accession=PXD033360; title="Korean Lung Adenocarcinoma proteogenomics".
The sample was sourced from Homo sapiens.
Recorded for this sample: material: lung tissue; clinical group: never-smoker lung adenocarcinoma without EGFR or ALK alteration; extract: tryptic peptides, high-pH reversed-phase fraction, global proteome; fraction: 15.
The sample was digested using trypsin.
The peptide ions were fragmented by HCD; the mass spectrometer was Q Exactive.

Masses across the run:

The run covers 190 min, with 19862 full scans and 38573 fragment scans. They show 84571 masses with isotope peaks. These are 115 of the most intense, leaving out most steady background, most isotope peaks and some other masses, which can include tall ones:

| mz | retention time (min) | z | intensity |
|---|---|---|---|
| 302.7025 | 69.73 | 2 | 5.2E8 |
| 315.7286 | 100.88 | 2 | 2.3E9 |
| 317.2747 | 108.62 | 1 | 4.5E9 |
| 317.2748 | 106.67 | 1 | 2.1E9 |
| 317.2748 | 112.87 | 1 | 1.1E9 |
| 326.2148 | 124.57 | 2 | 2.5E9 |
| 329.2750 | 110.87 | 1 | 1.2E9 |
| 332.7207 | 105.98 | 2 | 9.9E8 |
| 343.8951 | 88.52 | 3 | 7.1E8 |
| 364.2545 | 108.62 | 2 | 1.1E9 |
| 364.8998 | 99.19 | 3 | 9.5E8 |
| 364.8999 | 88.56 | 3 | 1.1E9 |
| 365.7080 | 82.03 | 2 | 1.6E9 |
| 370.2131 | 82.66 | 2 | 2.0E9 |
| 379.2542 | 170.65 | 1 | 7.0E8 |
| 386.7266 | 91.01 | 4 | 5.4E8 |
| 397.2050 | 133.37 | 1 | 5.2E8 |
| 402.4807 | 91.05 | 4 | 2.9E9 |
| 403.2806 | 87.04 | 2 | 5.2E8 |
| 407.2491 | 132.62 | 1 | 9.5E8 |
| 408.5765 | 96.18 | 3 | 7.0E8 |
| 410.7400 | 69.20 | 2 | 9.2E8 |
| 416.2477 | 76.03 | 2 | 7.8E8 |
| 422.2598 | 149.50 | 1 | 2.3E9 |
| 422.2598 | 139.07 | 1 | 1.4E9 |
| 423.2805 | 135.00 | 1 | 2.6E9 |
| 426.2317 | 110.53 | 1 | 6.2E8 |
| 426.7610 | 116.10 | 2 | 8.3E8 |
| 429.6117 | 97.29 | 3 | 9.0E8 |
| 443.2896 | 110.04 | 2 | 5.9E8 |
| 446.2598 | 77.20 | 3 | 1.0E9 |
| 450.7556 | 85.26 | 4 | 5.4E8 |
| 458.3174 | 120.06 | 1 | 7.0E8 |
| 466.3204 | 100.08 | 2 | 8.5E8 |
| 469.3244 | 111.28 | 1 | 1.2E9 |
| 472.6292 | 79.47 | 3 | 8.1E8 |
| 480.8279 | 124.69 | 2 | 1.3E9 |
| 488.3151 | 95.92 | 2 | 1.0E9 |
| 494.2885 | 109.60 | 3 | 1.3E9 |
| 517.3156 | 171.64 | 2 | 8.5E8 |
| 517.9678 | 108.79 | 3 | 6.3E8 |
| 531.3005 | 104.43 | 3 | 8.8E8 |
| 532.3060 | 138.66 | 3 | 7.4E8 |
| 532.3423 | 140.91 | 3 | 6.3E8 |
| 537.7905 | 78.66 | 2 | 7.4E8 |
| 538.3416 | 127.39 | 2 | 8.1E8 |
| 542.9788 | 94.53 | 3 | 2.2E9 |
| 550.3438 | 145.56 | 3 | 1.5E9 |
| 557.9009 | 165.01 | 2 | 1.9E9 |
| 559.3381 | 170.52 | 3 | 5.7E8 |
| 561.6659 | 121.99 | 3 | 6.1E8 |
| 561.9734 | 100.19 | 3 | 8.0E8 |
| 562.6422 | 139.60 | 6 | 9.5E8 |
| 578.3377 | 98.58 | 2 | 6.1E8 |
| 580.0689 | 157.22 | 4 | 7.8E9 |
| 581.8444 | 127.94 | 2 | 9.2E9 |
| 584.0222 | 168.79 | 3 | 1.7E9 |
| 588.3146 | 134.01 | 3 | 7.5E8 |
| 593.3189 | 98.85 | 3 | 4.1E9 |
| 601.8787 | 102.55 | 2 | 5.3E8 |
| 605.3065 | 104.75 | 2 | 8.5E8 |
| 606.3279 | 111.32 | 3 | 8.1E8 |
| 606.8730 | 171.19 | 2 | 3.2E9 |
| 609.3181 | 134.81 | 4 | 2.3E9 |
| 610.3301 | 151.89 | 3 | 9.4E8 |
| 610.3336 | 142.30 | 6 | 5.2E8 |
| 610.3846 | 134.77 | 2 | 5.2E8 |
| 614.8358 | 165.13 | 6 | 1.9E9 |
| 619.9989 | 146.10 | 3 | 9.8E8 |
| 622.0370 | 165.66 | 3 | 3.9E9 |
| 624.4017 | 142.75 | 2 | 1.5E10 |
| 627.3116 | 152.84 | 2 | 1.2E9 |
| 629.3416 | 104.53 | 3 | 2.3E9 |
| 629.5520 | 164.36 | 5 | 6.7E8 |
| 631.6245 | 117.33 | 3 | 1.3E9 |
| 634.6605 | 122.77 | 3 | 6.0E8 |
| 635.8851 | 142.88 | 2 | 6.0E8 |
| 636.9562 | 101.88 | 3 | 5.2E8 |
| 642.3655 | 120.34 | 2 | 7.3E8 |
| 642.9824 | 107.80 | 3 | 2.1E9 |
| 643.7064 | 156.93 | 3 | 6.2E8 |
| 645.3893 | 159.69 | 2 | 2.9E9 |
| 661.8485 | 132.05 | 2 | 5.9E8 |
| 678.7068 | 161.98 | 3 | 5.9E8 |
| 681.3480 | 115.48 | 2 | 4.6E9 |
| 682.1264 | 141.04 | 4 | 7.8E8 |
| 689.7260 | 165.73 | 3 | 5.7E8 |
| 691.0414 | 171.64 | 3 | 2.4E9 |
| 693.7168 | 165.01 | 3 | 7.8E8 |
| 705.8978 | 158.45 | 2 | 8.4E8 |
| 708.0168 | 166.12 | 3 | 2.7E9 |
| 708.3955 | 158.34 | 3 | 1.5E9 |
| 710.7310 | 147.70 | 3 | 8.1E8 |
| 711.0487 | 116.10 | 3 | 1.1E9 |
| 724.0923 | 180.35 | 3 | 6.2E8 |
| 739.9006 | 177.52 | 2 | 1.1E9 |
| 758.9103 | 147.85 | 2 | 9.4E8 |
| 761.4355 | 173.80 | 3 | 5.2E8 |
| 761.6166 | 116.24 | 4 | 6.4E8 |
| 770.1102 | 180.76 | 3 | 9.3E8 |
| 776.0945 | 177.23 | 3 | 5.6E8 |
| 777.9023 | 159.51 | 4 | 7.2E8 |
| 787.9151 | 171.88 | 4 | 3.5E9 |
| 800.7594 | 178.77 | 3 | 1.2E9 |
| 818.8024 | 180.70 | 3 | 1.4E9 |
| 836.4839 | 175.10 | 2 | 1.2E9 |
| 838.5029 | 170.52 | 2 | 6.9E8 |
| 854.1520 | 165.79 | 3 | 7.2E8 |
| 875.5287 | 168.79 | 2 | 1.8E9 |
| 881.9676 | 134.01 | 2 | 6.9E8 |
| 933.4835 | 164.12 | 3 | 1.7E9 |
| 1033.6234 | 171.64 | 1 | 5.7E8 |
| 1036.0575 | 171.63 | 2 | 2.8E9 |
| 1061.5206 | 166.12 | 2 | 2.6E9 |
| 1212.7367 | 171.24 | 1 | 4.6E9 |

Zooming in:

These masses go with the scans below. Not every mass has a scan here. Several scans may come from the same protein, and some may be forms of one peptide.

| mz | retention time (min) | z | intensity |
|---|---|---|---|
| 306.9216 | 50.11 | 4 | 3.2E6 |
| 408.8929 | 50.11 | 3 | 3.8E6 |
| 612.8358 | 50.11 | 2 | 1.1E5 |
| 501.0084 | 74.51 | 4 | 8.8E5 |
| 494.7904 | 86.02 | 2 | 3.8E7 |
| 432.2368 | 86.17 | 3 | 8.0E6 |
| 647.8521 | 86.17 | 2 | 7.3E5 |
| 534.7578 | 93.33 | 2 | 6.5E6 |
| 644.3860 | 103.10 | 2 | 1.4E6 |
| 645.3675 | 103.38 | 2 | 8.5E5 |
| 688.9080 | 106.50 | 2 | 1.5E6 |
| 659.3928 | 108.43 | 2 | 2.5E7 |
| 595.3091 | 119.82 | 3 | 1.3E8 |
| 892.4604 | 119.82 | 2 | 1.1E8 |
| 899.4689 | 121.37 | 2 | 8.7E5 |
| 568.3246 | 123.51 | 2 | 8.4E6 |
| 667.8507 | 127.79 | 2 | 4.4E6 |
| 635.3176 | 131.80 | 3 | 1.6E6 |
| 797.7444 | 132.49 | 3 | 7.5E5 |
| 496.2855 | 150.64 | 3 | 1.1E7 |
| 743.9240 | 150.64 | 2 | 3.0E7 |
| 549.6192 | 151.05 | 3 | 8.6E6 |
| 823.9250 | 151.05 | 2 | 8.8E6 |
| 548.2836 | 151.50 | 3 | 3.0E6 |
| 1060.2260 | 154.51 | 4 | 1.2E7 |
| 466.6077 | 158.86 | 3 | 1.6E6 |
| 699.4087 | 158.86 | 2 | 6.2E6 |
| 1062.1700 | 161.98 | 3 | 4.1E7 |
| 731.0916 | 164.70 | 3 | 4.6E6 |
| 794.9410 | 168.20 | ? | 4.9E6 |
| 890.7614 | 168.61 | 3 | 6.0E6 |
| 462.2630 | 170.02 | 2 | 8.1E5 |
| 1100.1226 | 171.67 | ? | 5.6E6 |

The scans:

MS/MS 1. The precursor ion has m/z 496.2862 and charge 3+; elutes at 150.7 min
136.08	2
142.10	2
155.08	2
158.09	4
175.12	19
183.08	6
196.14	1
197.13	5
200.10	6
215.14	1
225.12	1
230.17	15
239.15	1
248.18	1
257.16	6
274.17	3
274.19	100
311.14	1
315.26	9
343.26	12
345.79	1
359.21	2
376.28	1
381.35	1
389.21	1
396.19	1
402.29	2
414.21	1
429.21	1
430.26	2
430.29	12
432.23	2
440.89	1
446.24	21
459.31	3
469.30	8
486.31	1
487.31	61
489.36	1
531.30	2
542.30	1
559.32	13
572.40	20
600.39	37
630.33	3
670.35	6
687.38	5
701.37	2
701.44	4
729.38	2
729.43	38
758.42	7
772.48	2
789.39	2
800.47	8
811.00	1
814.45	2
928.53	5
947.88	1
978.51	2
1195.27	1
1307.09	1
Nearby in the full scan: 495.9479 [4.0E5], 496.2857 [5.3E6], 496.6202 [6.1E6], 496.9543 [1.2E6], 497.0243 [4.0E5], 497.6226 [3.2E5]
Proposed sequence: (tmt)-ISGIEAQLGDVR (99%)
From: Keratin, type I cytoskeletal 19 (KRT19, P08727) (or a close relative)
Labelled peaks: 158.09 -> y_1-NH3, 175.12 -> y_1, 200.10 -> AQ internal, 230.17 -> cleaved tag, 257.16 -> y_2-NH3, 274.19 -> y_2, 315.26 -> a_1, 343.26 -> b_1, 389.21 -> y_3, 402.29 -> a_2, 429.21 -> y_4-NH3, 430.29 -> b_2, 446.24 -> y_4, 459.31 -> a_3, 469.30 -> b_3-H2O, 487.31 -> b_3, 542.30 -> y_5-NH3, 559.32 -> y_5, 572.40 -> a_4, 600.39 -> b_4, 670.35 -> y_6-NH3, 687.38 -> y_6, 701.44 -> a_5, 729.43 -> b_5, 758.42 -> y_7, 772.48 -> a_6, 800.47 -> b_6, 928.53 -> b_7

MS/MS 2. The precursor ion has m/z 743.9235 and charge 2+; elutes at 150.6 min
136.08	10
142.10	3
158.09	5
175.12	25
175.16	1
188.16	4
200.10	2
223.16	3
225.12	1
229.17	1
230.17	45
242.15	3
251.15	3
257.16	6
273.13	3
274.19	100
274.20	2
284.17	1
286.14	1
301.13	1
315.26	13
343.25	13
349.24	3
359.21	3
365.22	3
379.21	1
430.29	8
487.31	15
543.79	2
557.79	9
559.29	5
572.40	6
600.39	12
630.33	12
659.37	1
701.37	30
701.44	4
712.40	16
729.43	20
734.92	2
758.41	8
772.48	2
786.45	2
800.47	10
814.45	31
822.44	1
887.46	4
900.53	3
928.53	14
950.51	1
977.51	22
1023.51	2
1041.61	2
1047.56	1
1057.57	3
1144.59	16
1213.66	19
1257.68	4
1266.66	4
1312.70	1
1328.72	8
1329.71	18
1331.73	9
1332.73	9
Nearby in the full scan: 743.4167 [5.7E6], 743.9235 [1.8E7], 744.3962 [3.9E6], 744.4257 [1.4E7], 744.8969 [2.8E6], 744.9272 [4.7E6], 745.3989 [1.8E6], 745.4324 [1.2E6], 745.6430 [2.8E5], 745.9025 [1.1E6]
The same neutral mass as scan 1, at another charge and at about the same time. The peaks in common include that scan's b_3, b_4, b_5, b_6, b_7, y_1, y_2 and y_7.
Proposed sequence: (tmt)-ISGIEAQLGDVR (99%)
From: Keratin, type I cytoskeletal 19 (KRT19, P08727) (or a close relative)
Labelled peaks: 158.09 -> y_1-NH3, 175.12 -> y_1, 200.10 -> AQ internal, 230.17 -> cleaved tag, 242.15 -> QL internal, 257.16 -> y_2-NH3, 274.19 -> y_2, 286.14 -> LGD internal, 315.26 -> a_1, 343.25 -> b_1, 430.29 -> b_2, 487.31 -> b_3, 572.40 -> a_4, 600.39 -> b_4, 701.44 -> a_5, 729.43 -> b_5, 734.92 -> prec-H2O^2, 758.41 -> y_7, 772.48 -> a_6, 800.47 -> b_6, 887.46 -> y_8, 900.53 -> a_7, 928.53 -> b_7, 1041.61 -> b_8, 1057.57 -> y_10, 1144.59 -> y_11, 1213.66 -> b_10

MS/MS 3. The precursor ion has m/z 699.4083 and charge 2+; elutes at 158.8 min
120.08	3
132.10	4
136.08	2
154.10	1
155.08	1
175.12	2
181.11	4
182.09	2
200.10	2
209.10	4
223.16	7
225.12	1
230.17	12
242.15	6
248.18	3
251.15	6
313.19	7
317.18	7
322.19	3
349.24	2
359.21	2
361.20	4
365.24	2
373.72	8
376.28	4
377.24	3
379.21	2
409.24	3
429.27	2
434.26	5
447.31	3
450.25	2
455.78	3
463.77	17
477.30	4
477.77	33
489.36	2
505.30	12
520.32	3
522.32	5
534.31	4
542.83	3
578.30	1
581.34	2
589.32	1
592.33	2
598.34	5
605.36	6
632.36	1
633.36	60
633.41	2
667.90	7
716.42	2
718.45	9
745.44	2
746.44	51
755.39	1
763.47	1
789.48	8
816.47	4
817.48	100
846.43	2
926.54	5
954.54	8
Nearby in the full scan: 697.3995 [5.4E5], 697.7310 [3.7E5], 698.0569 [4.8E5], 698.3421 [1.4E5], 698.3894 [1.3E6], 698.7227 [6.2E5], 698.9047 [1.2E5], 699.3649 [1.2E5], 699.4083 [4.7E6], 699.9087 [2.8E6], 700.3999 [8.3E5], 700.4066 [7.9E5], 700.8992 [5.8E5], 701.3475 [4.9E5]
Proposed sequence: (tmt)-FGAQLAHIQAL (99%)
From: Keratin, type I cytoskeletal 19 (KRT19, P08727) (or a close relative)
Labelled peaks: 120.08 -> imm(F), 132.10 -> y_1, 181.11 -> AH-CO internal, 200.10 -> AQ internal, 209.10 -> AH internal, 223.16 -> HI-CO internal, 230.17 -> cleaved tag, 242.15 -> QL internal, 251.15 -> HI internal, 313.19 -> y_3-H2O, 322.19 -> LAH internal, 349.24 -> a_1, 377.24 -> b_1, 379.21 -> HIQ internal, 434.26 -> b_2, 450.25 -> QLAH internal, 477.30 -> a_3, 477.77 -> b_7^2, 505.30 -> b_3, 534.31 -> b_8^2, 581.34 -> y_5, 598.34 -> b_9^2, 605.36 -> a_4, 633.36 -> b_4, 718.45 -> a_5, 746.44 -> b_5, 789.48 -> a_6, 817.48 -> b_6, 926.54 -> a_7, 954.54 -> b_7

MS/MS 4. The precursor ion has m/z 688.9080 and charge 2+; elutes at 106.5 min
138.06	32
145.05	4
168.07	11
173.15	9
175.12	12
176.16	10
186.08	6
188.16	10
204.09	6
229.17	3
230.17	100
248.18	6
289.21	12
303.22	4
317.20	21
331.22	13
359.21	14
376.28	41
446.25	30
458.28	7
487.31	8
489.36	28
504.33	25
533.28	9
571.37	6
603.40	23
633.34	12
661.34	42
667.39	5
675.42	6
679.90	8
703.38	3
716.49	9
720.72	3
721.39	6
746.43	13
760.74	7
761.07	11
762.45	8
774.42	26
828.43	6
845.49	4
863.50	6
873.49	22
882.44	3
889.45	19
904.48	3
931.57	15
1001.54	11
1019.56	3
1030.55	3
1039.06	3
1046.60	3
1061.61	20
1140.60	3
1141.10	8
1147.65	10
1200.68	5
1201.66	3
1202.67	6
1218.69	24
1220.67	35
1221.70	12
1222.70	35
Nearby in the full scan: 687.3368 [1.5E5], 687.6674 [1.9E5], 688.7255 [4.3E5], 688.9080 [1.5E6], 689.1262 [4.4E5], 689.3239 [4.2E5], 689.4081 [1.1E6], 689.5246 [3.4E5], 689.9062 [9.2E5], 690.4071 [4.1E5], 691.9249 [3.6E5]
Proposed sequence: (tmt)-TDSQIVQK(tmt) (99%)
From: Apoptotic chromatin condensation inducer in the nucleus (ACIN1, Q9UKV3)
Labelled peaks: 230.17 -> cleaved tag, 303.22 -> a_1, 331.22 -> b_1, 376.28 -> y_1, 446.25 -> b_2, 487.31 -> y_2-NH3, 504.33 -> y_2, 533.28 -> b_3, 603.40 -> y_3, 633.34 -> a_4, 661.34 -> b_4, 679.90 -> prec-H2O^2, 716.49 -> y_4, 746.43 -> a_5, 774.42 -> b_5, 845.49 -> a_6, 873.49 -> b_6, 931.57 -> y_6, 1001.54 -> b_7, 1046.60 -> y_7

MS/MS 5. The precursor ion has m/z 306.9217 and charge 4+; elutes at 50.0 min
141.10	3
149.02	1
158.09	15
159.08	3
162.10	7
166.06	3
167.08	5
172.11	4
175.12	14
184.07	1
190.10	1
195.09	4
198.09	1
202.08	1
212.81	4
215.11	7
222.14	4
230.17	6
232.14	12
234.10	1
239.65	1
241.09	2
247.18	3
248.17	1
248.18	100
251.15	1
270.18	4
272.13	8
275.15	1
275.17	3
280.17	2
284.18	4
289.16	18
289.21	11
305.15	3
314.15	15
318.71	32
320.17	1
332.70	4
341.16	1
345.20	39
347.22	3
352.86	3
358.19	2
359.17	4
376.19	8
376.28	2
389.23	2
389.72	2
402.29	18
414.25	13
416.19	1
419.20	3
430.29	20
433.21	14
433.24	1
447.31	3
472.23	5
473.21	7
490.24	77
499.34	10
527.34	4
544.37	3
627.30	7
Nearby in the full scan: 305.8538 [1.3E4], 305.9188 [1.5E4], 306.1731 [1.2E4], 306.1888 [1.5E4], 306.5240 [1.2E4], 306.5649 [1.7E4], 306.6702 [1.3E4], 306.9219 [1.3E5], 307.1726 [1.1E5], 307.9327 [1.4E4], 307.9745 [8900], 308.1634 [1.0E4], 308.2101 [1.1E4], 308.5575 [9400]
Proposed sequence: (tmt)-APSIHGGSGGR (99%)
From: Keratin, type I cytoskeletal 19 (KRT19, P08727) (or a close relative)
Labelled peaks: 158.09 -> y_1-NH3, 175.12 -> y_1, 184.07 -> GGS-H2O internal, 202.08 -> GGS internal, 215.11 -> y_2-NH3, 230.17 -> cleaved tag, 232.14 -> y_2, 272.13 -> y_3-NH3, 289.16 -> y_3, 305.15 -> y_7-H2O^2, 314.15 -> y_7^2, 358.19 -> y_4-H2O, 359.17 -> y_4-NH3, 376.19 -> y_4, 416.19 -> y_5-NH3, 433.21 -> y_5, 472.23 -> y_6-H2O, 473.21 -> y_6-NH3, 490.24 -> y_6, 627.30 -> y_7

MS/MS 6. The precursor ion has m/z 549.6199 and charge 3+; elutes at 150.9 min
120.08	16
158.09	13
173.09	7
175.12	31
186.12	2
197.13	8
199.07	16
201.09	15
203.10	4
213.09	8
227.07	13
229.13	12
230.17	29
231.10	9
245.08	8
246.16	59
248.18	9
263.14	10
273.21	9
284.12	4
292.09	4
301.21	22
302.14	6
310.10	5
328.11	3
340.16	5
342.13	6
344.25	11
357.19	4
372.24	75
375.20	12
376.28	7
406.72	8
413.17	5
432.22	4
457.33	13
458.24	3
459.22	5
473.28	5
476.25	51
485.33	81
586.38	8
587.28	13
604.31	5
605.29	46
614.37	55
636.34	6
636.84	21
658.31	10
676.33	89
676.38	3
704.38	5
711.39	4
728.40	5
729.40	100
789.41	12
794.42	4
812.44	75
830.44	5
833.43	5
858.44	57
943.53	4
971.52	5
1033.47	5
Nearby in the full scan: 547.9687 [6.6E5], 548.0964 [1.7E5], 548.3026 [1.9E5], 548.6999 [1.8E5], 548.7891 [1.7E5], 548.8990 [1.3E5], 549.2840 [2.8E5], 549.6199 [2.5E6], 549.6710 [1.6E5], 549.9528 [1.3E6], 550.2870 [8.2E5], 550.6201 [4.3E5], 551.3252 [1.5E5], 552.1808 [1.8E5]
Proposed sequence: (tmt)-AALEDT(fo)LAETEAR (90%)
From: Keratin, type I cytoskeletal 19 (KRT19, P08727) (or a close relative)
Labelled peaks: 158.09 -> y_1-NH3, 173.09 -> AE-CO internal, 175.12 -> y_1, 201.09 -> AE internal, 203.10 -> ET-CO internal, 213.09 -> ET-H2O internal, 227.07 -> ED-H2O internal, 229.13 -> y_2-NH3, 230.17 -> cleaved tag, 231.10 -> ET internal, 245.08 -> ED internal, 246.16 -> y_2, 273.21 -> a_1, 284.12 -> AET-H2O internal, 301.21 -> b_1, 302.14 -> AET internal, 344.25 -> a_2, 357.19 -> y_3-H2O, 372.24 -> b_2, 375.20 -> y_3, 457.33 -> a_3, 458.24 -> y_4-H2O, 459.22 -> y_4-NH3, 476.25 -> y_4, 485.33 -> b_3, 586.38 -> a_4, 587.28 -> y_5-H2O, 605.29 -> y_5, 614.37 -> b_4, 658.31 -> y_6-H2O, 676.33 -> y_6, 711.39 -> b_5-H2O, 729.40 -> b_5, 789.41 -> y_7, 830.44 -> a_6, 858.44 -> b_6, 943.53 -> a_7, 971.52 -> b_7, 1033.47 -> y_9

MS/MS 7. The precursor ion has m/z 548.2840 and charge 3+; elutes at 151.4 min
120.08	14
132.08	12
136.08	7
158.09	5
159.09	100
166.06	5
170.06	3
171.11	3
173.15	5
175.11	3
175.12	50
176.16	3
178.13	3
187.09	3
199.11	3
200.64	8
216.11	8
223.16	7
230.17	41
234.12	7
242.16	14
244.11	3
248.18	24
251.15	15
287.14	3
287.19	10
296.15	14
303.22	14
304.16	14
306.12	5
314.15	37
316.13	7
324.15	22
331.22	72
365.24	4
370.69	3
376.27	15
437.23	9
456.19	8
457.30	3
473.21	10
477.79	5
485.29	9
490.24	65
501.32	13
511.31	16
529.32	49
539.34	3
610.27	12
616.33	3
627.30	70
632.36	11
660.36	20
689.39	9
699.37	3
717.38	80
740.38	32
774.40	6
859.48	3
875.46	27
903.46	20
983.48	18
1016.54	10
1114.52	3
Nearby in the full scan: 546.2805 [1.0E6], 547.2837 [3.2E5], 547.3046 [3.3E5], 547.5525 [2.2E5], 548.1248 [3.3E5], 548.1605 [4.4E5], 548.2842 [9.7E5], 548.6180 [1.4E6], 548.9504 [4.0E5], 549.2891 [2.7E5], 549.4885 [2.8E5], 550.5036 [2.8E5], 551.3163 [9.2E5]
Proposed sequence: (tmt)-TPTMGWLHWER (99%)
From: Alpha-galactosidase A (GLA, P06280)
Labelled peaks: 158.09 -> y_1-NH3, 159.09 -> imm(W), 171.11 -> PT-CO internal, 175.12 -> y_1, 199.11 -> PT internal, 216.11 -> GW-CO internal, 223.16 -> LH-CO internal, 230.17 -> cleaved tag, 244.11 -> GW internal, 251.15 -> LH internal, 287.14 -> y_2-NH3, 296.15 -> HW-CO internal, 303.22 -> a_1, 304.16 -> y_2, 314.15 -> y_4^2, 316.13 -> WE internal, 324.15 -> HW internal, 331.22 -> b_1, 370.69 -> y_5^2, 437.23 -> WLH internal, 473.21 -> y_3-NH3, 490.24 -> y_3, 501.32 -> a_3, 511.31 -> b_3-H2O, 529.32 -> b_3, 610.27 -> y_4-NH3, 627.30 -> y_4, 632.36 -> a_4, 660.36 -> b_4, 689.39 -> a_5, 699.37 -> b_5-H2O, 717.38 -> b_5, 740.38 -> y_5, 875.46 -> a_6, 903.46 -> b_6, 983.48 -> y_7, 1016.54 -> b_7, 1114.52 -> y_8

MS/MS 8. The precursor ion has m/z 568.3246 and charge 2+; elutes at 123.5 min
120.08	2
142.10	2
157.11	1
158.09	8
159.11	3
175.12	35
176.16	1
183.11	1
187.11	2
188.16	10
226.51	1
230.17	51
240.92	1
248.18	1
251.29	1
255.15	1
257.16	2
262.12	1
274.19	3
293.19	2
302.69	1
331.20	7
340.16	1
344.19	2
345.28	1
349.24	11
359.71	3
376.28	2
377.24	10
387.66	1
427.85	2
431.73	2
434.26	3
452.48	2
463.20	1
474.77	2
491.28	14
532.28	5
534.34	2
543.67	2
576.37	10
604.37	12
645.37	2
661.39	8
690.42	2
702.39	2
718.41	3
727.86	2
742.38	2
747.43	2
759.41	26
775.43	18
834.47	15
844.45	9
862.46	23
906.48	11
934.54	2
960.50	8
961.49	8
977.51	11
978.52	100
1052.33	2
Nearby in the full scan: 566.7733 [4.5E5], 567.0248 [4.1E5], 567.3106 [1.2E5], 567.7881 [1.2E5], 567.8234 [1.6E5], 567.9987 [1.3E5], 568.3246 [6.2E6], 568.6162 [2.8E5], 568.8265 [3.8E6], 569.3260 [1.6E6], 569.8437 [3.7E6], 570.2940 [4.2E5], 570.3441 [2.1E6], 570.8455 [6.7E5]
Proposed sequence: (tmt)-FGGLGGGSVR (99%)
From: Keratin, type I cytoskeletal 19 (KRT19, P08727) (or a close relative)
Labelled peaks: 120.08 -> imm(F), 157.11 -> y_1-H2O, 158.09 -> y_1-NH3, 159.11 -> SV-CO internal, 175.12 -> y_1, 187.11 -> SV internal, 230.17 -> cleaved tag, 257.16 -> y_2-NH3, 274.19 -> y_2, 344.19 -> y_3-NH3, 349.24 -> a_1, 377.24 -> b_1, 434.26 -> b_2, 491.28 -> b_3, 532.28 -> y_6, 576.37 -> a_4, 604.37 -> b_4, 645.37 -> y_7, 661.39 -> b_5, 702.39 -> y_8, 718.41 -> b_6, 742.38 -> y_9-NH3, 747.43 -> a_7, 759.41 -> y_9, 775.43 -> b_7, 834.47 -> a_8, 844.45 -> b_8-H2O, 862.46 -> b_8

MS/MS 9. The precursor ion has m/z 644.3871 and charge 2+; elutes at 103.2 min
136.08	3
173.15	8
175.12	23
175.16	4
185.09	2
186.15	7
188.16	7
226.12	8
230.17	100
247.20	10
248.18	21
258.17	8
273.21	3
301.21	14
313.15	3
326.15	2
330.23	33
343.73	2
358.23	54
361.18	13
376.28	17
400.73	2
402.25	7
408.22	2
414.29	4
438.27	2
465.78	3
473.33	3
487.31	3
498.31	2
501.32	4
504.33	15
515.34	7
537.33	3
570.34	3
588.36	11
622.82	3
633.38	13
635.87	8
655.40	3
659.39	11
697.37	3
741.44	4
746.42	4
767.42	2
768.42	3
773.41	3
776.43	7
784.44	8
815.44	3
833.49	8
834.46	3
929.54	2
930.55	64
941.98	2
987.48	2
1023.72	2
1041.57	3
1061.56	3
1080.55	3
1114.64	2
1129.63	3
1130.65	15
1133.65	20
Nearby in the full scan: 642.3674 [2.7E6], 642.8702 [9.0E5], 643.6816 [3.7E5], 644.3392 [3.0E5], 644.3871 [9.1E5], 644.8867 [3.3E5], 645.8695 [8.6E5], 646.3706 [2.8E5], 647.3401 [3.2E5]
Proposed sequence: (tmt)-QPSLEQK(tmt) (90%)
From: Apoptotic chromatin condensation inducer in the nucleus (ACIN1, Q9UKV3)
Labelled peaks: 230.17 -> cleaved tag, 330.23 -> a_1, 358.23 -> b_1, 376.28 -> y_1, 465.78 -> y_6^2, 487.31 -> y_2-NH3, 504.33 -> y_2, 633.38 -> y_3, 635.87 -> prec-NH3^2, 655.40 -> b_4, 767.42 -> b_5-NH3, 784.44 -> b_5, 833.49 -> y_5, 930.55 -> y_6
Apparently also in the isolation window: (tmt)-AISSASSPQSPGDALRR, charge 3, m/z 643.68; its peaks: 175.12 -> y_1, 414.29 -> b_2, 501.32 -> b_3, 515.34 -> y_4, 588.36 -> b_4, 659.39 -> b_5

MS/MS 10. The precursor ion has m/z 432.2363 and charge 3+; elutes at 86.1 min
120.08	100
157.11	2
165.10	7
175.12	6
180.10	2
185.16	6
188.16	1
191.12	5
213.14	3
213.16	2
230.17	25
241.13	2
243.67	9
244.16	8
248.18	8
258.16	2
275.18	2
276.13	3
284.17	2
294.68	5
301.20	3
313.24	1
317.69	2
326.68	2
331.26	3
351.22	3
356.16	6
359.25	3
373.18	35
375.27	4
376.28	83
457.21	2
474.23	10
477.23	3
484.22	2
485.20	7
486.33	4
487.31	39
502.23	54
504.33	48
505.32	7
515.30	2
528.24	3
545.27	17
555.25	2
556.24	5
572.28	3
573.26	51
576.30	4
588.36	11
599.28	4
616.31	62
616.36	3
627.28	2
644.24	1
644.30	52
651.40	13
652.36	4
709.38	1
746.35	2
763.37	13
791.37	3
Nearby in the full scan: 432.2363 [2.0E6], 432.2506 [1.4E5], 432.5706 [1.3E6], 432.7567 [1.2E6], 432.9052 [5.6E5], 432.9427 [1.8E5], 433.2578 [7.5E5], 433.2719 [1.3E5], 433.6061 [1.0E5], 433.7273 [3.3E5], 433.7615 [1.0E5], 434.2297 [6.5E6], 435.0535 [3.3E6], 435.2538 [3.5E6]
Proposed sequence: RTDEAAFQK(tmt) (99%)
From: Protein S100-A4 (S100A4, P26447)
Labelled peaks: 120.08 -> imm(F), 230.17 -> cleaved tag, 241.13 -> b_2-NH3, 244.16 -> y_2-NH3^2, 258.16 -> b_2, 276.13 -> FQ internal, 317.69 -> y_3-NH3^2, 356.16 -> b_3-NH3, 359.25 -> y_1-NH3, 373.18 -> b_3, 376.28 -> y_1, 474.23 -> a_4, 484.22 -> b_4-H2O, 485.20 -> b_4-NH3, 486.33 -> y_2-H2O, 487.31 -> y_2-NH3, 502.23 -> b_4, 504.33 -> y_2, 545.27 -> a_5, 555.25 -> b_5-H2O, 556.24 -> b_5-NH3, 573.26 -> b_5, 616.31 -> a_6, 627.28 -> b_6-NH3, 644.30 -> b_6, 651.40 -> y_3, 763.37 -> a_7, 791.37 -> b_7

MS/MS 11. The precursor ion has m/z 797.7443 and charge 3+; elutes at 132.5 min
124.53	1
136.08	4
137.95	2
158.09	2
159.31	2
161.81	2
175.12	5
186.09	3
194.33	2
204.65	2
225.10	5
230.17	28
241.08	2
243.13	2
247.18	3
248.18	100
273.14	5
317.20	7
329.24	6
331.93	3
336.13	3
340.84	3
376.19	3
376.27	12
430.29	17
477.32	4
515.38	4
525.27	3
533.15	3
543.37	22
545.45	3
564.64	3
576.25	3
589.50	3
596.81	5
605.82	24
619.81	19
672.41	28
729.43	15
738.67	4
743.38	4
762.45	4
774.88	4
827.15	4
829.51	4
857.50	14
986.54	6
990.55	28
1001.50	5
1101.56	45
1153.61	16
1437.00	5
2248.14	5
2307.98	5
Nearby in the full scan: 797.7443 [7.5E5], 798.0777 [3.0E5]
Proposed sequence: (tmt)-SLLEGQEDHYNNLS(fo)ASK(tmt) (45%); else (tmt)-SLLEGQEDHYNNLSAS(fo)K(tmt) (40%)
The doubt is over which residue is modified.
From: Keratin, type I cytoskeletal 19 (KRT19, P08727) (or a close relative)
Labelled peaks (first sequence): 136.08 -> imm(Y), 158.09 -> GQ-CO internal, 186.09 -> GQ internal, 230.17 -> cleaved tag, 243.13 -> LE internal, 317.20 -> b_1, 376.27 -> y_1, 430.29 -> b_2, 515.38 -> a_3, 543.37 -> b_3, 619.81 -> b_9^2, 672.41 -> b_4, 729.43 -> b_5, 762.45 -> y_5, 857.50 -> b_6, 986.54 -> b_7, 990.55 -> y_7, 1101.56 -> b_8, 1153.61 -> y_8

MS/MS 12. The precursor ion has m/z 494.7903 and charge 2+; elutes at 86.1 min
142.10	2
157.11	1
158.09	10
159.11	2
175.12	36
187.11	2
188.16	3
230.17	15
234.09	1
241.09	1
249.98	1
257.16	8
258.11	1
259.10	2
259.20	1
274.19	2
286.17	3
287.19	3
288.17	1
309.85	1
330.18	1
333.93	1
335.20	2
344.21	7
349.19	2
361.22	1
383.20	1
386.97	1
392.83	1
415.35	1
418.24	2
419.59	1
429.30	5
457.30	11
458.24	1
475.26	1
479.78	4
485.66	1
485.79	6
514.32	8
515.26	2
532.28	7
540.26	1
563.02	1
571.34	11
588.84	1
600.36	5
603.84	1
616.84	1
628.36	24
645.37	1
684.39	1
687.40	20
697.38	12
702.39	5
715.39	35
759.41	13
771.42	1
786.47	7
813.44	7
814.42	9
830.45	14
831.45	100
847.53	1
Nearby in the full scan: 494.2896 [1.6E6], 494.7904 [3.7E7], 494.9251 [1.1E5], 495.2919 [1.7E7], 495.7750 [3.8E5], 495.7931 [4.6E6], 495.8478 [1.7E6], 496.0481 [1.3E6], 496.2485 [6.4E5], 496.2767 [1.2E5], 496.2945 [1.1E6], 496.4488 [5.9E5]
Against scan 8, the neutral mass is about 147.07 Da lighter. Shared peaks include that scan's y_1, y_2, y_6, y_7 and y_8. Shifted by that mass: scan 8's b_2 to 287.19 (b_1 here), b_3 to 344.21 (b_2 here), b_4 to 457.30 (b_3 here), b_5 to 514.32 (b_4 here), b_6 to 571.34 (b_5 here).
Proposed sequence: (tmt)-GGLGGGSVR (99%)
From: Keratin, type I cytoskeletal 19 (KRT19, P08727) (or a close relative)
Labelled peaks: 157.11 -> y_1-H2O, 158.09 -> y_1-NH3, 159.11 -> SV-CO internal, 175.12 -> y_1, 187.11 -> SV internal, 230.17 -> cleaved tag, 257.16 -> y_2-NH3, 259.10 -> GGGS internal, 259.20 -> a_1, 274.19 -> y_2, 287.19 -> b_1, 344.21 -> b_2, 361.22 -> y_3, 418.24 -> y_4, 429.30 -> a_3, 457.30 -> b_3, 458.24 -> y_5-NH3, 475.26 -> y_5, 485.79 -> prec-H2O^2, 514.32 -> b_4, 515.26 -> y_6-NH3, 532.28 -> y_6, 571.34 -> b_5, 600.36 -> a_6, 628.36 -> b_6, 645.37 -> y_7, 687.40 -> a_7, 697.38 -> b_7-H2O, 702.39 -> y_8, 715.39 -> b_7

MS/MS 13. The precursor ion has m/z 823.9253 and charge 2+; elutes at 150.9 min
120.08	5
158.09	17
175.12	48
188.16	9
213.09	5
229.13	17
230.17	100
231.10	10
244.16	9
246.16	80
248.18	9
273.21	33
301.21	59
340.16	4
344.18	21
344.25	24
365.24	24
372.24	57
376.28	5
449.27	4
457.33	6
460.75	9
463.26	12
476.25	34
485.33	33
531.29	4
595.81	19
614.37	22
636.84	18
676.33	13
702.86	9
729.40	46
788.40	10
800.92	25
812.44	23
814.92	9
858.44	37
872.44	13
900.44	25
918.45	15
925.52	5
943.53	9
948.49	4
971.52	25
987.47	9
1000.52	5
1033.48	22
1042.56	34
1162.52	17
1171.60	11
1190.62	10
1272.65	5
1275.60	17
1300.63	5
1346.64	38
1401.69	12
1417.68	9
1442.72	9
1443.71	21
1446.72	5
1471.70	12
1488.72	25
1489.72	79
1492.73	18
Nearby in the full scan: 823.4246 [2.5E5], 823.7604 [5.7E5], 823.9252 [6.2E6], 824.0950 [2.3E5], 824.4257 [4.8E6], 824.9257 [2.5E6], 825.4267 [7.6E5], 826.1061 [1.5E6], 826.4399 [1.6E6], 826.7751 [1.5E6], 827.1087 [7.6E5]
The same neutral mass as scan 6, at another charge and at about the same time. Shared peaks include scan 6's b_5, b_6, b_7, y_1, y_2, y_4, y_6 and y_9.
Proposed sequence: (tmt)-AALEDT(fo)LAETEAR (90%)
From: Keratin, type I cytoskeletal 19 (KRT19, P08727) (or a close relative)
Labelled peaks: 158.09 -> y_1-NH3, 175.12 -> y_1, 213.09 -> ET-H2O internal, 229.13 -> y_2-NH3, 230.17 -> cleaved tag, 231.10 -> ET internal, 246.16 -> y_2, 273.21 -> a_1, 301.21 -> b_1, 344.25 -> a_2, 372.24 -> b_2, 457.33 -> a_3, 476.25 -> y_4, 485.33 -> b_3, 614.37 -> b_4, 676.33 -> y_6, 729.40 -> b_5, 814.92 -> prec-H2O^2, 858.44 -> b_6, 900.44 -> y_8-H2O, 918.45 -> y_8, 943.53 -> a_7, 971.52 -> b_7, 1033.48 -> y_9, 1042.56 -> b_8, 1162.52 -> y_10, 1171.60 -> b_9, 1272.65 -> b_10, 1275.60 -> y_11, 1346.64 -> y_12, 1401.69 -> b_11

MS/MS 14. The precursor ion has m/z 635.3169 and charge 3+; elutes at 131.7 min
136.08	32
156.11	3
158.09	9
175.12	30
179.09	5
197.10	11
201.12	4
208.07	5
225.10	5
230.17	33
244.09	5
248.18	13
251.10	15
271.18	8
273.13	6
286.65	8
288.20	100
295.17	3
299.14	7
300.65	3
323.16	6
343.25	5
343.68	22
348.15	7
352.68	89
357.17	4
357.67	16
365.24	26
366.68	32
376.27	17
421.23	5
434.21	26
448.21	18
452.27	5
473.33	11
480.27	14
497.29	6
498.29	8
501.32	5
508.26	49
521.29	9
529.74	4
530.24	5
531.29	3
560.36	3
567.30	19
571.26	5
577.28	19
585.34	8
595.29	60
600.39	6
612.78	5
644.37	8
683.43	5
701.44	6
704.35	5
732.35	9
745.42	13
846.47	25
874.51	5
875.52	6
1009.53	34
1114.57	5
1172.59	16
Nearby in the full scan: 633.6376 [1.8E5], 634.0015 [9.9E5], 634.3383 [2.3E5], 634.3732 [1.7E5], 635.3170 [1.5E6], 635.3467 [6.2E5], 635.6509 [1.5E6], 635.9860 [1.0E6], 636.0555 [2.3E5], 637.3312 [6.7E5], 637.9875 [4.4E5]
Proposed sequence: (tmt)-DYSHYYTTIQDLR (99%)
From: Keratin, type I cytoskeletal 19 (KRT19, P08727) (or a close relative)
Labelled peaks: 136.08 -> imm(Y), 158.09 -> y_1-NH3, 175.12 -> y_1, 197.10 -> SH-CO internal, 225.10 -> SH internal, 230.17 -> cleaved tag, 244.09 -> QD internal, 251.10 -> YS internal, 271.18 -> y_2-NH3, 288.20 -> y_2, 357.17 -> IQD internal, 357.67 -> b_4-H2O^2, 366.68 -> b_4^2, 448.21 -> b_5^2, 480.27 -> a_2, 508.26 -> b_2, 529.74 -> b_6^2, 530.24 -> b_6^2+i, 531.29 -> y_4, 567.30 -> a_3, 571.26 -> b_7-H2O^2, 577.28 -> b_3-H2O, 595.29 -> b_3, 644.37 -> y_5, 704.35 -> a_4, 732.35 -> b_4, 745.42 -> y_6, 846.47 -> y_7, 1009.53 -> y_8, 1172.59 -> y_9

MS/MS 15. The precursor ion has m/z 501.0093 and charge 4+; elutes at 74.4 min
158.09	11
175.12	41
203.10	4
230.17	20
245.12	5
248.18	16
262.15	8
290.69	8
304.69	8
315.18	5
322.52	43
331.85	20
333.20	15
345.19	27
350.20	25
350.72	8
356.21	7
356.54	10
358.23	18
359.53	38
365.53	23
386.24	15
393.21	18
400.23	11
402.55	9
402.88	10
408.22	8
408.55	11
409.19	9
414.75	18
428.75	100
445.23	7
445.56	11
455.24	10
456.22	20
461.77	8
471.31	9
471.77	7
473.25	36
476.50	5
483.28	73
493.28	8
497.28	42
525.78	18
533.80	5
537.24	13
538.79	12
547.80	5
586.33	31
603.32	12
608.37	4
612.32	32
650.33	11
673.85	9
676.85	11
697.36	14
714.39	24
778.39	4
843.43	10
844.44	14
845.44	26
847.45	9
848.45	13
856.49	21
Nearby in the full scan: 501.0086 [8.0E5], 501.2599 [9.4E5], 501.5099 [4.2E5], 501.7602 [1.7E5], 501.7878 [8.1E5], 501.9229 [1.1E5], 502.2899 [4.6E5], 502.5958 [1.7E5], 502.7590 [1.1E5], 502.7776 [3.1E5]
Proposed sequence: (tmt)-NREVAGHTEQLQM(ox)SR (99%)
From: Keratin, type I cytoskeletal 19 (KRT19, P08727) (or a close relative)
Labelled peaks: 158.09 -> y_1-NH3, 175.12 -> y_1, 230.17 -> cleaved tag, 245.12 -> y_2-NH3, 262.15 -> y_2, 315.18 -> b_3^2, 331.85 -> b_7^3, 345.19 -> y_3-CH4SO, 356.21 -> b_4-NH3^2, 365.53 -> b_8^3, 400.23 -> b_5^2, 408.55 -> b_9^3, 409.19 -> y_3, 428.75 -> b_6^2, 473.25 -> y_4-CH4SO, 497.28 -> b_7^2, 537.24 -> y_4, 538.79 -> b_8-H2O^2, 547.80 -> b_8^2, 586.33 -> y_5-CH4SO, 603.32 -> b_9-H2O^2, 612.32 -> b_9^2, 650.33 -> y_5, 714.39 -> y_6-CH4SO, 778.39 -> y_6, 843.43 -> y_7-CH4SO, 856.49 -> b_6

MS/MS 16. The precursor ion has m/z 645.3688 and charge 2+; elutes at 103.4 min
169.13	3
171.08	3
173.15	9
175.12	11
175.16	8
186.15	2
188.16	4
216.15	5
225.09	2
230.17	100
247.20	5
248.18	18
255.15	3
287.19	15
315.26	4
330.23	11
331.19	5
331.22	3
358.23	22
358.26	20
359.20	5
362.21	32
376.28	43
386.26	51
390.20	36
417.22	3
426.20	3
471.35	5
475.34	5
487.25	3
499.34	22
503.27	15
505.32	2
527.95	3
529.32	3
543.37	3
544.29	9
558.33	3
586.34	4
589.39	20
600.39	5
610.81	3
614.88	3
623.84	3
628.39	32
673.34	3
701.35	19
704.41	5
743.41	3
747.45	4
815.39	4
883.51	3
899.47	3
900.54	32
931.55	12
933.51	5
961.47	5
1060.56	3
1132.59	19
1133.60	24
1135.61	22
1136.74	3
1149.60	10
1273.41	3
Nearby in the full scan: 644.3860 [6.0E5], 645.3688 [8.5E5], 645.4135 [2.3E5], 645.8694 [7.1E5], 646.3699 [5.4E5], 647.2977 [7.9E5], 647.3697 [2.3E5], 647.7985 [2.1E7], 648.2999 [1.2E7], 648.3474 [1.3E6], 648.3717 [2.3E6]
Proposed sequence: (tmt)-C(cam)PVDNVK(tmt) (99%)
From: E3 ubiquitin-protein ligase TRAF7 (TRAF7, Q6Q0C0)
Labelled peaks: 230.17 -> cleaved tag, 358.26 -> y_1-H2O, 362.21 -> a_1, 376.28 -> y_1, 390.20 -> b_1, 426.20 -> PVDN internal, 475.34 -> y_2, 487.25 -> b_2, 558.33 -> a_3, 589.39 -> y_3, 701.35 -> b_4, 704.41 -> y_4, 815.39 -> b_5, 883.51 -> y_6-NH3, 900.54 -> y_6

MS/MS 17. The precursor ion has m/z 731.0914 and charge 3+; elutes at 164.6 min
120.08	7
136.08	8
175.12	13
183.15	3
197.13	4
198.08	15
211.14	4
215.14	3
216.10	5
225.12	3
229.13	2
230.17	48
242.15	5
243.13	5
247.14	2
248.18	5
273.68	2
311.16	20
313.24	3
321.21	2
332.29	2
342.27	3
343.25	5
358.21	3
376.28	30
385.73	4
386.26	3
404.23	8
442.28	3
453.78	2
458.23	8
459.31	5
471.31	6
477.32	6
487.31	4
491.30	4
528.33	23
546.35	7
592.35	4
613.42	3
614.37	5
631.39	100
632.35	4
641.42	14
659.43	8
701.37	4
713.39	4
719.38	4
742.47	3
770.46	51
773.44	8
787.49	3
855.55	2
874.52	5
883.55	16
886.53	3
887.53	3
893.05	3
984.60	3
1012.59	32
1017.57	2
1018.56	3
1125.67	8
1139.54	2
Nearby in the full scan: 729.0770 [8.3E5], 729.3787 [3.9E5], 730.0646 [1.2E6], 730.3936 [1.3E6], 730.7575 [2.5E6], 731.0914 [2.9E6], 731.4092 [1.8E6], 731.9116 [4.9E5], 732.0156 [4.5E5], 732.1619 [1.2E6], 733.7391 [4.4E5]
Proposed sequence: (tmt)-LQGLEIELQSQLSM(ox)K(tmt) (65%); else (tmt)-IQGLEIELQSQLSM(ox)K(tmt) (25%)
Mass alone cannot separate the I and L versions.
From: Keratin, type I cytoskeletal 19 (KRT19, P08727) (or a close relative)
Labelled peaks (first sequence): 230.17 -> cleaved tag, 343.25 -> b_1, 376.28 -> y_1, 459.31 -> y_2-CH4SO, 471.31 -> b_2, 528.33 -> b_3, 546.35 -> y_3-CH4SO, 613.42 -> a_4, 641.42 -> b_4, 659.43 -> y_4-CH4SO, 742.47 -> a_5, 770.46 -> b_5, 787.49 -> y_5-CH4SO, 855.55 -> a_6, 874.52 -> y_6-CH4SO, 883.55 -> b_6, 984.60 -> a_7, 1012.59 -> b_7, 1125.67 -> b_8

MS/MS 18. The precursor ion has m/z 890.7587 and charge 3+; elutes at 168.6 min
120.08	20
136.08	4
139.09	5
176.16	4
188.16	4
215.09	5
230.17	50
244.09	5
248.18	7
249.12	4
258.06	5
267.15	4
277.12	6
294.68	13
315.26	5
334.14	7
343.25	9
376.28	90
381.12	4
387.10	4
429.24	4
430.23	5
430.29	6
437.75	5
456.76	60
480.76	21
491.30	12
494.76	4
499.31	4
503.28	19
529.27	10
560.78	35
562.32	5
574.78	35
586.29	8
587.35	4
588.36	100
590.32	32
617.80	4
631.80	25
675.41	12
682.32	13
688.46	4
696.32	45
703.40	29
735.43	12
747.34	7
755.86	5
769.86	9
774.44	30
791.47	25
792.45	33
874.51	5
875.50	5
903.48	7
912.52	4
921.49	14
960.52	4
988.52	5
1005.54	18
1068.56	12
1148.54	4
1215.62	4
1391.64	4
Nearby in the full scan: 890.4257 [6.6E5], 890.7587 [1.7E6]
Proposed sequence: (tmt)-LSC(cam)IAM(ox)MC(cam)NEFFEGFPDK(tmt) (50%); else (tmt)-LSC(cam)IAMM(ox)C(cam)NEFFEGFPDK(tmt) (40%)
The doubt is over which residue is modified.
From: Protein S100-A4 (S100A4, P26447)
Labelled peaks (first sequence): 120.08 -> imm(F), 230.17 -> cleaved tag, 244.09 -> NE internal, 249.12 -> EF-CO internal, 277.12 -> EF internal, 294.68 -> y_3^2, 315.26 -> a_1, 334.14 -> FEG internal, 343.25 -> b_1, 376.28 -> y_1, 430.29 -> b_2, 491.30 -> y_2, 562.32 -> a_3, 588.36 -> y_3, 590.32 -> b_3, 675.41 -> a_4, 703.40 -> b_4, 735.43 -> y_4, 774.44 -> b_5, 792.45 -> y_5, 988.52 -> b_7-CH4SO, 1068.56 -> y_7, 1148.54 -> b_8-CH4SO, 1215.62 -> y_8, 1391.64 -> b_10-CH4SO

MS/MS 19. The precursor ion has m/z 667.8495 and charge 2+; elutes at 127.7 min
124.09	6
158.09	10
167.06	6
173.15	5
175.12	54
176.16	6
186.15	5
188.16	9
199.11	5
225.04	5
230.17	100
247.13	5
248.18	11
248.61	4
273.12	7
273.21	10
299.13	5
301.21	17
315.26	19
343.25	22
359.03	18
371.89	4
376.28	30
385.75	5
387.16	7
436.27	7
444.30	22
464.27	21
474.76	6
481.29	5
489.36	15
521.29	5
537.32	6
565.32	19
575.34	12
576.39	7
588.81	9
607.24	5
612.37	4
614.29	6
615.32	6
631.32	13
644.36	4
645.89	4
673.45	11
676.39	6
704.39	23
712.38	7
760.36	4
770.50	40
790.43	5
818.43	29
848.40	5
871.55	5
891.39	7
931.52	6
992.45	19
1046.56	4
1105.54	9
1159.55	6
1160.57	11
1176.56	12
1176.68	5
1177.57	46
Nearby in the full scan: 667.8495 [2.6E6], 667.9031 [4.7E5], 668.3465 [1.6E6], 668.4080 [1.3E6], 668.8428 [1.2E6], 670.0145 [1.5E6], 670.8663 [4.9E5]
Proposed sequence: (tmt)-LTMQ(deam)NLNDR (70%); else (tmt)-ITMQ(deam)NLNDR (25%)
Mass alone cannot separate the I and L versions.
From: Keratin, type I cytoskeletal 19 (KRT19, P08727) (or a close relative)
Labelled peaks (first sequence): 158.09 -> y_1-NH3, 175.12 -> y_1, 230.17 -> cleaved tag, 273.12 -> y_2-NH3, 315.26 -> a_1, 343.25 -> b_1, 387.16 -> y_3-NH3, 444.30 -> b_2, 575.34 -> b_3, 614.29 -> y_5-NH3, 631.32 -> y_5, 676.39 -> a_4, 704.39 -> b_4, 760.36 -> y_6, 790.43 -> a_5, 818.43 -> b_5, 891.39 -> y_7, 931.52 -> b_6, 992.45 -> y_8

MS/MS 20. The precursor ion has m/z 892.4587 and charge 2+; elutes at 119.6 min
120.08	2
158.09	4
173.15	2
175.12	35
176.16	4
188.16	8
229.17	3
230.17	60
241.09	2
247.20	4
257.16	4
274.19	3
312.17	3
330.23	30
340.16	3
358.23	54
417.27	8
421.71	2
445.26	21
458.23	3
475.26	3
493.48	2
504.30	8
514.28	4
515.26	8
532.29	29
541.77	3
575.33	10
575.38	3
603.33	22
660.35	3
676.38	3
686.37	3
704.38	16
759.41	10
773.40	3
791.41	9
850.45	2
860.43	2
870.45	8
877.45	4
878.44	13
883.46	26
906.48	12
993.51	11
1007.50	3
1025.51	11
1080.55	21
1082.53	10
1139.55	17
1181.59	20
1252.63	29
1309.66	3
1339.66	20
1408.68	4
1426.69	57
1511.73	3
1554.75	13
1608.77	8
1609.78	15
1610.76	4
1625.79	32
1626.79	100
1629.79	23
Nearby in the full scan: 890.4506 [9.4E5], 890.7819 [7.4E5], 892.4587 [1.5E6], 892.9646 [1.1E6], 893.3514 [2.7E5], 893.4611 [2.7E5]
Against scan 8, this peptide measures about 648.27 Da heavier. Recurring here: scan 8's y_1, y_2 and y_9. Moved by the same mass: scan 8's b_1 to 1025.51 (b_8 here), b_2 to 1082.53 (b_9 here), b_3 to 1139.55 (b_10 here), b_4 to 1252.63 (b_11 here), b_5 to 1309.66 (b_12 here).
Proposed sequence: (tmt)-QSSATSSFGGLGGGSVR (99%)
From: Keratin, type I cytoskeletal 19 (KRT19, P08727) (or a close relative)
Labelled peaks: 120.08 -> imm(F), 158.09 -> y_1-NH3, 175.12 -> y_1, 230.17 -> cleaved tag, 257.16 -> y_2-NH3, 274.19 -> y_2, 330.23 -> a_1, 358.23 -> b_1, 417.27 -> a_2, 445.26 -> b_2, 458.23 -> y_5-NH3, 475.26 -> y_5, 504.30 -> a_3, 514.28 -> b_3-H2O, 532.29 -> b_3, 575.33 -> a_4, 603.33 -> b_4, 676.38 -> a_5, 686.37 -> b_5-H2O, 704.38 -> b_5, 759.41 -> y_9, 773.40 -> b_6-H2O, 791.41 -> b_6, 850.45 -> a_7, 860.43 -> b_7-H2O, 878.44 -> b_7, 883.46 -> prec-H2O^2, 906.48 -> y_10, 993.51 -> y_11, 1007.50 -> b_8-H2O, 1025.51 -> b_8, 1080.55 -> y_12, 1082.53 -> b_9, 1139.55 -> b_10, 1181.59 -> y_13, 1252.63 -> b_11, 1309.66 -> b_12, 1339.66 -> y_15, 1408.68 -> y_16-H2O, 1426.69 -> y_16

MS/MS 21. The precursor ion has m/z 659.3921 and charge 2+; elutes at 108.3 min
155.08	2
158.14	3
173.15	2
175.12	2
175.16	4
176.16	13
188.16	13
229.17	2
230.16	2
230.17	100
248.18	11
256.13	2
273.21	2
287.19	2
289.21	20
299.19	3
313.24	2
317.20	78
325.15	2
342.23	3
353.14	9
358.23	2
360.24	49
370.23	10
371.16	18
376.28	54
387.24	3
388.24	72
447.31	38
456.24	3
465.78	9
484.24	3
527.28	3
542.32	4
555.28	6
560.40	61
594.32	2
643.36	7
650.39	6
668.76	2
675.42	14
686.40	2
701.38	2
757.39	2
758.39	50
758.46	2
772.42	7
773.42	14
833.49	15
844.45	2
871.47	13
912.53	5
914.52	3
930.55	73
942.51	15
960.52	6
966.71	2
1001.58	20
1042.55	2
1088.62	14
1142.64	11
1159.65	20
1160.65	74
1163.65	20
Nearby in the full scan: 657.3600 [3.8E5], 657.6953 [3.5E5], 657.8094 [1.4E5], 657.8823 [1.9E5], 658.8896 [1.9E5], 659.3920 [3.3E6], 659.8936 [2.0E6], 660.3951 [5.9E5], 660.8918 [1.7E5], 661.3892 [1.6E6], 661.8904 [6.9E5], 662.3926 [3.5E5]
Proposed sequence: (tmt)-SAPGTDLAK(tmt) (99%)
From: Keratin, type I cytoskeletal 19 (KRT19, P08727) (or a close relative)
Labelled peaks: 155.08 -> PG internal, 230.17 -> cleaved tag, 256.13 -> PGT internal, 289.21 -> a_1, 317.20 -> b_1, 360.24 -> a_2, 370.23 -> b_2-H2O, 371.16 -> PGTD internal, 376.28 -> y_1, 388.24 -> b_2, 447.31 -> y_2, 465.78 -> y_7^2, 484.24 -> PGTDL internal, 542.32 -> b_4, 555.28 -> PGTDLA internal, 560.40 -> y_3, 643.36 -> b_5, 650.39 -> prec-H2O^2, 675.42 -> y_4, 758.39 -> b_6, 758.46 -> y_5-H2O, 833.49 -> y_6, 871.47 -> b_7, 912.53 -> y_7-H2O, 914.52 -> a_8, 930.55 -> y_7, 942.51 -> b_8, 1001.58 -> y_8

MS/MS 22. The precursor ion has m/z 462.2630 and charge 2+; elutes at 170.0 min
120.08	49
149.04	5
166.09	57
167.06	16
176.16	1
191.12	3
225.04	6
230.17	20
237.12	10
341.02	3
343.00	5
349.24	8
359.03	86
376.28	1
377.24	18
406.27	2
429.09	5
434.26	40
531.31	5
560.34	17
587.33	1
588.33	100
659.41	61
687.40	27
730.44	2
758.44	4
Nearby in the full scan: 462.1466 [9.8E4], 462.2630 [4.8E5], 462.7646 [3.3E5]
Proposed sequence: (tmt)-FGPGVAF (99%)
From: Keratin, type I cytoskeletal 19 (KRT19, P08727) (or a close relative)
Labelled peaks: 120.08 -> imm(F), 166.09 -> y_1, 230.17 -> cleaved tag, 237.12 -> y_2, 349.24 -> a_1, 377.24 -> b_1, 406.27 -> a_2, 434.26 -> b_2, 531.31 -> b_3, 560.34 -> a_4, 588.33 -> b_4, 659.41 -> a_5, 687.40 -> b_5, 730.44 -> a_6, 758.44 -> b_6

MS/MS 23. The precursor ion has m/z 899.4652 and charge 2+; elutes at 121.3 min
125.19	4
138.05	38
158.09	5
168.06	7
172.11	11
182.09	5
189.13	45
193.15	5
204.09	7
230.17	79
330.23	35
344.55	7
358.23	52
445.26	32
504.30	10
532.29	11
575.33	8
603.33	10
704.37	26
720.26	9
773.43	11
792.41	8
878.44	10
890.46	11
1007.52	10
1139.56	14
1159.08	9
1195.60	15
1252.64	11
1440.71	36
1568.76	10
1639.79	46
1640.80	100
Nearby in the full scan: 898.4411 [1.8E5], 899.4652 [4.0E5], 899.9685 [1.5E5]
Against scan 20, this peptide measures about 14.01 Da heavier. The peaks in common include that scan's b_1, b_2, b_3, b_4, b_5, b_7, b_10 and b_11. Moved by the same mass: that scan's y_1 to 189.13, y_9 to 773.43, y_11 to 1007.52, y_13 to 1195.60, y_16 to 1440.71.
Proposed sequence: (tmt)-QSSATSSFGGLGGGSVR(me) (90%)
From: Keratin, type I cytoskeletal 19 (KRT19, P08727) (or a close relative)
Labelled peaks: 172.11 -> y_1-NH3, 189.13 -> y_1, 230.17 -> cleaved tag, 330.23 -> a_1, 358.23 -> b_1, 445.26 -> b_2, 504.30 -> a_3, 532.29 -> b_3, 603.33 -> b_4, 704.37 -> b_5, 773.43 -> y_9, 878.44 -> b_7, 890.46 -> prec-H2O^2, 1007.52 -> y_11, 1139.56 -> b_10, 1195.60 -> y_13, 1252.64 -> b_11, 1440.71 -> y_16

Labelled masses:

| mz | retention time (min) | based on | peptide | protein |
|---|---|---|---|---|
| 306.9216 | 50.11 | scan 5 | (tmt)-APSIHGGSGGR | KRT19 (or a close relative) |
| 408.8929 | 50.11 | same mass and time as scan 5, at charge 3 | (tmt)-APSIHGGSGGR | KRT19 (or a close relative) |
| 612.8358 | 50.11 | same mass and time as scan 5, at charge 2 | (tmt)-APSIHGGSGGR | KRT19 (or a close relative) |
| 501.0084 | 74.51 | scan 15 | (tmt)-NREVAGHTEQLQM(ox)SR | KRT19 (or a close relative) |
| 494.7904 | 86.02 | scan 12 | (tmt)-GGLGGGSVR | KRT19 (or a close relative) |
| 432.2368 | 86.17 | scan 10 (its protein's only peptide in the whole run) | RTDEAAFQK(tmt) | S100A4 (rests on one peptide) |
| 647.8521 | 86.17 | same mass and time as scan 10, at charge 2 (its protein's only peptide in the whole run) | RTDEAAFQK(tmt) | S100A4 (rests on one peptide) |
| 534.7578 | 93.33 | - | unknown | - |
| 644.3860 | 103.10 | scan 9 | (tmt)-QPSLEQK(tmt) | ACIN1 |
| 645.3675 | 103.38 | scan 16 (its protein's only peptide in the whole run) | (tmt)-C(cam)PVDNVK(tmt) | TRAF7 (rests on one peptide) |
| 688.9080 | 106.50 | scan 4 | (tmt)-TDSQIVQK(tmt) | ACIN1 |
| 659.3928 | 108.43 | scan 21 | (tmt)-SAPGTDLAK(tmt) | KRT19 (or a close relative) |
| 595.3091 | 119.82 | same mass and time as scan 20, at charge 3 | (tmt)-QSSATSSFGGLGGGSVR | KRT19 (or a close relative) |
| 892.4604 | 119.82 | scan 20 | (tmt)-QSSATSSFGGLGGGSVR | KRT19 (or a close relative) |
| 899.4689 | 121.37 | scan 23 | (tmt)-QSSATSSFGGLGGGSVR(me) | KRT19 (or a close relative) |
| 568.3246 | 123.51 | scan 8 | (tmt)-FGGLGGGSVR | KRT19 (or a close relative) |
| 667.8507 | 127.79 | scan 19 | (tmt)-LTMQ(deam)NLNDR (I or L uncertain) | KRT19 (or a close relative) |
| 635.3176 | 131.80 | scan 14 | (tmt)-DYSHYYTTIQDLR | KRT19 (or a close relative) |
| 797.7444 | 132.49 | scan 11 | (tmt)-SLLEGQEDHYNNLS(fo)ASK(tmt) (site uncertain) | KRT19 (or a close relative) |
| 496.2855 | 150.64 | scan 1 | (tmt)-ISGIEAQLGDVR | KRT19 (or a close relative) |
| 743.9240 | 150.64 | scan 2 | (tmt)-ISGIEAQLGDVR | KRT19 (or a close relative) |
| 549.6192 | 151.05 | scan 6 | (tmt)-AALEDT(fo)LAETEAR | KRT19 (or a close relative) |
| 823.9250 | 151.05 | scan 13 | (tmt)-AALEDT(fo)LAETEAR | KRT19 (or a close relative) |
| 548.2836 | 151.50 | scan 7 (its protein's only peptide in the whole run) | (tmt)-TPTMGWLHWER | GLA (rests on one peptide) |
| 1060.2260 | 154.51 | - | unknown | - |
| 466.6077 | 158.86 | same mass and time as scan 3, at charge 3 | (tmt)-FGAQLAHIQAL | KRT19 (or a close relative) |
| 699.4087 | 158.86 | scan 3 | (tmt)-FGAQLAHIQAL | KRT19 (or a close relative) |
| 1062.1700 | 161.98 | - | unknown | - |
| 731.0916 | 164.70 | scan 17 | (tmt)-LQGLEIELQSQLSM(ox)K(tmt) (I or L uncertain) | KRT19 (or a close relative) |
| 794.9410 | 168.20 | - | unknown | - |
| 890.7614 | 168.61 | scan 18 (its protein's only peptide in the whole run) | (tmt)-LSC(cam)IAM(ox)MC(cam)NEFFEGFPDK(tmt) (site uncertain) | S100A4 (rests on one peptide) |
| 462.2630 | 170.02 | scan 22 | (tmt)-FGPGVAF | KRT19 (or a close relative) |
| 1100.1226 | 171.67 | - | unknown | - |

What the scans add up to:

- Scans 1, 2, 3, 5, 6, 8, 11, 12, 13, 14, 15, 17, 19, 20, 21, 22 and 23: 14 peptides of Keratin, type I cytoskeletal 19 (KRT19, P08727). These scans cover residues 8-31, 33-43, 82-90, 126-138, 239-247, 279-293, 303-353 and 382-398 of its 400 residues. 2 of the peptides could also come from a close relative.
- Scans 4 and 9: 2 peptides of Apoptotic chromatin condensation inducer in the nucleus (ACIN1, Q9UKV3). These scans cover residues 549-555 and 1230-1237 of its 1341 residues.
- Scans 10 and 18: 2 peptides of Protein S100-A4 (S100A4, P26447). These scans cover residues 49-57 and 79-96 of its 101 residues.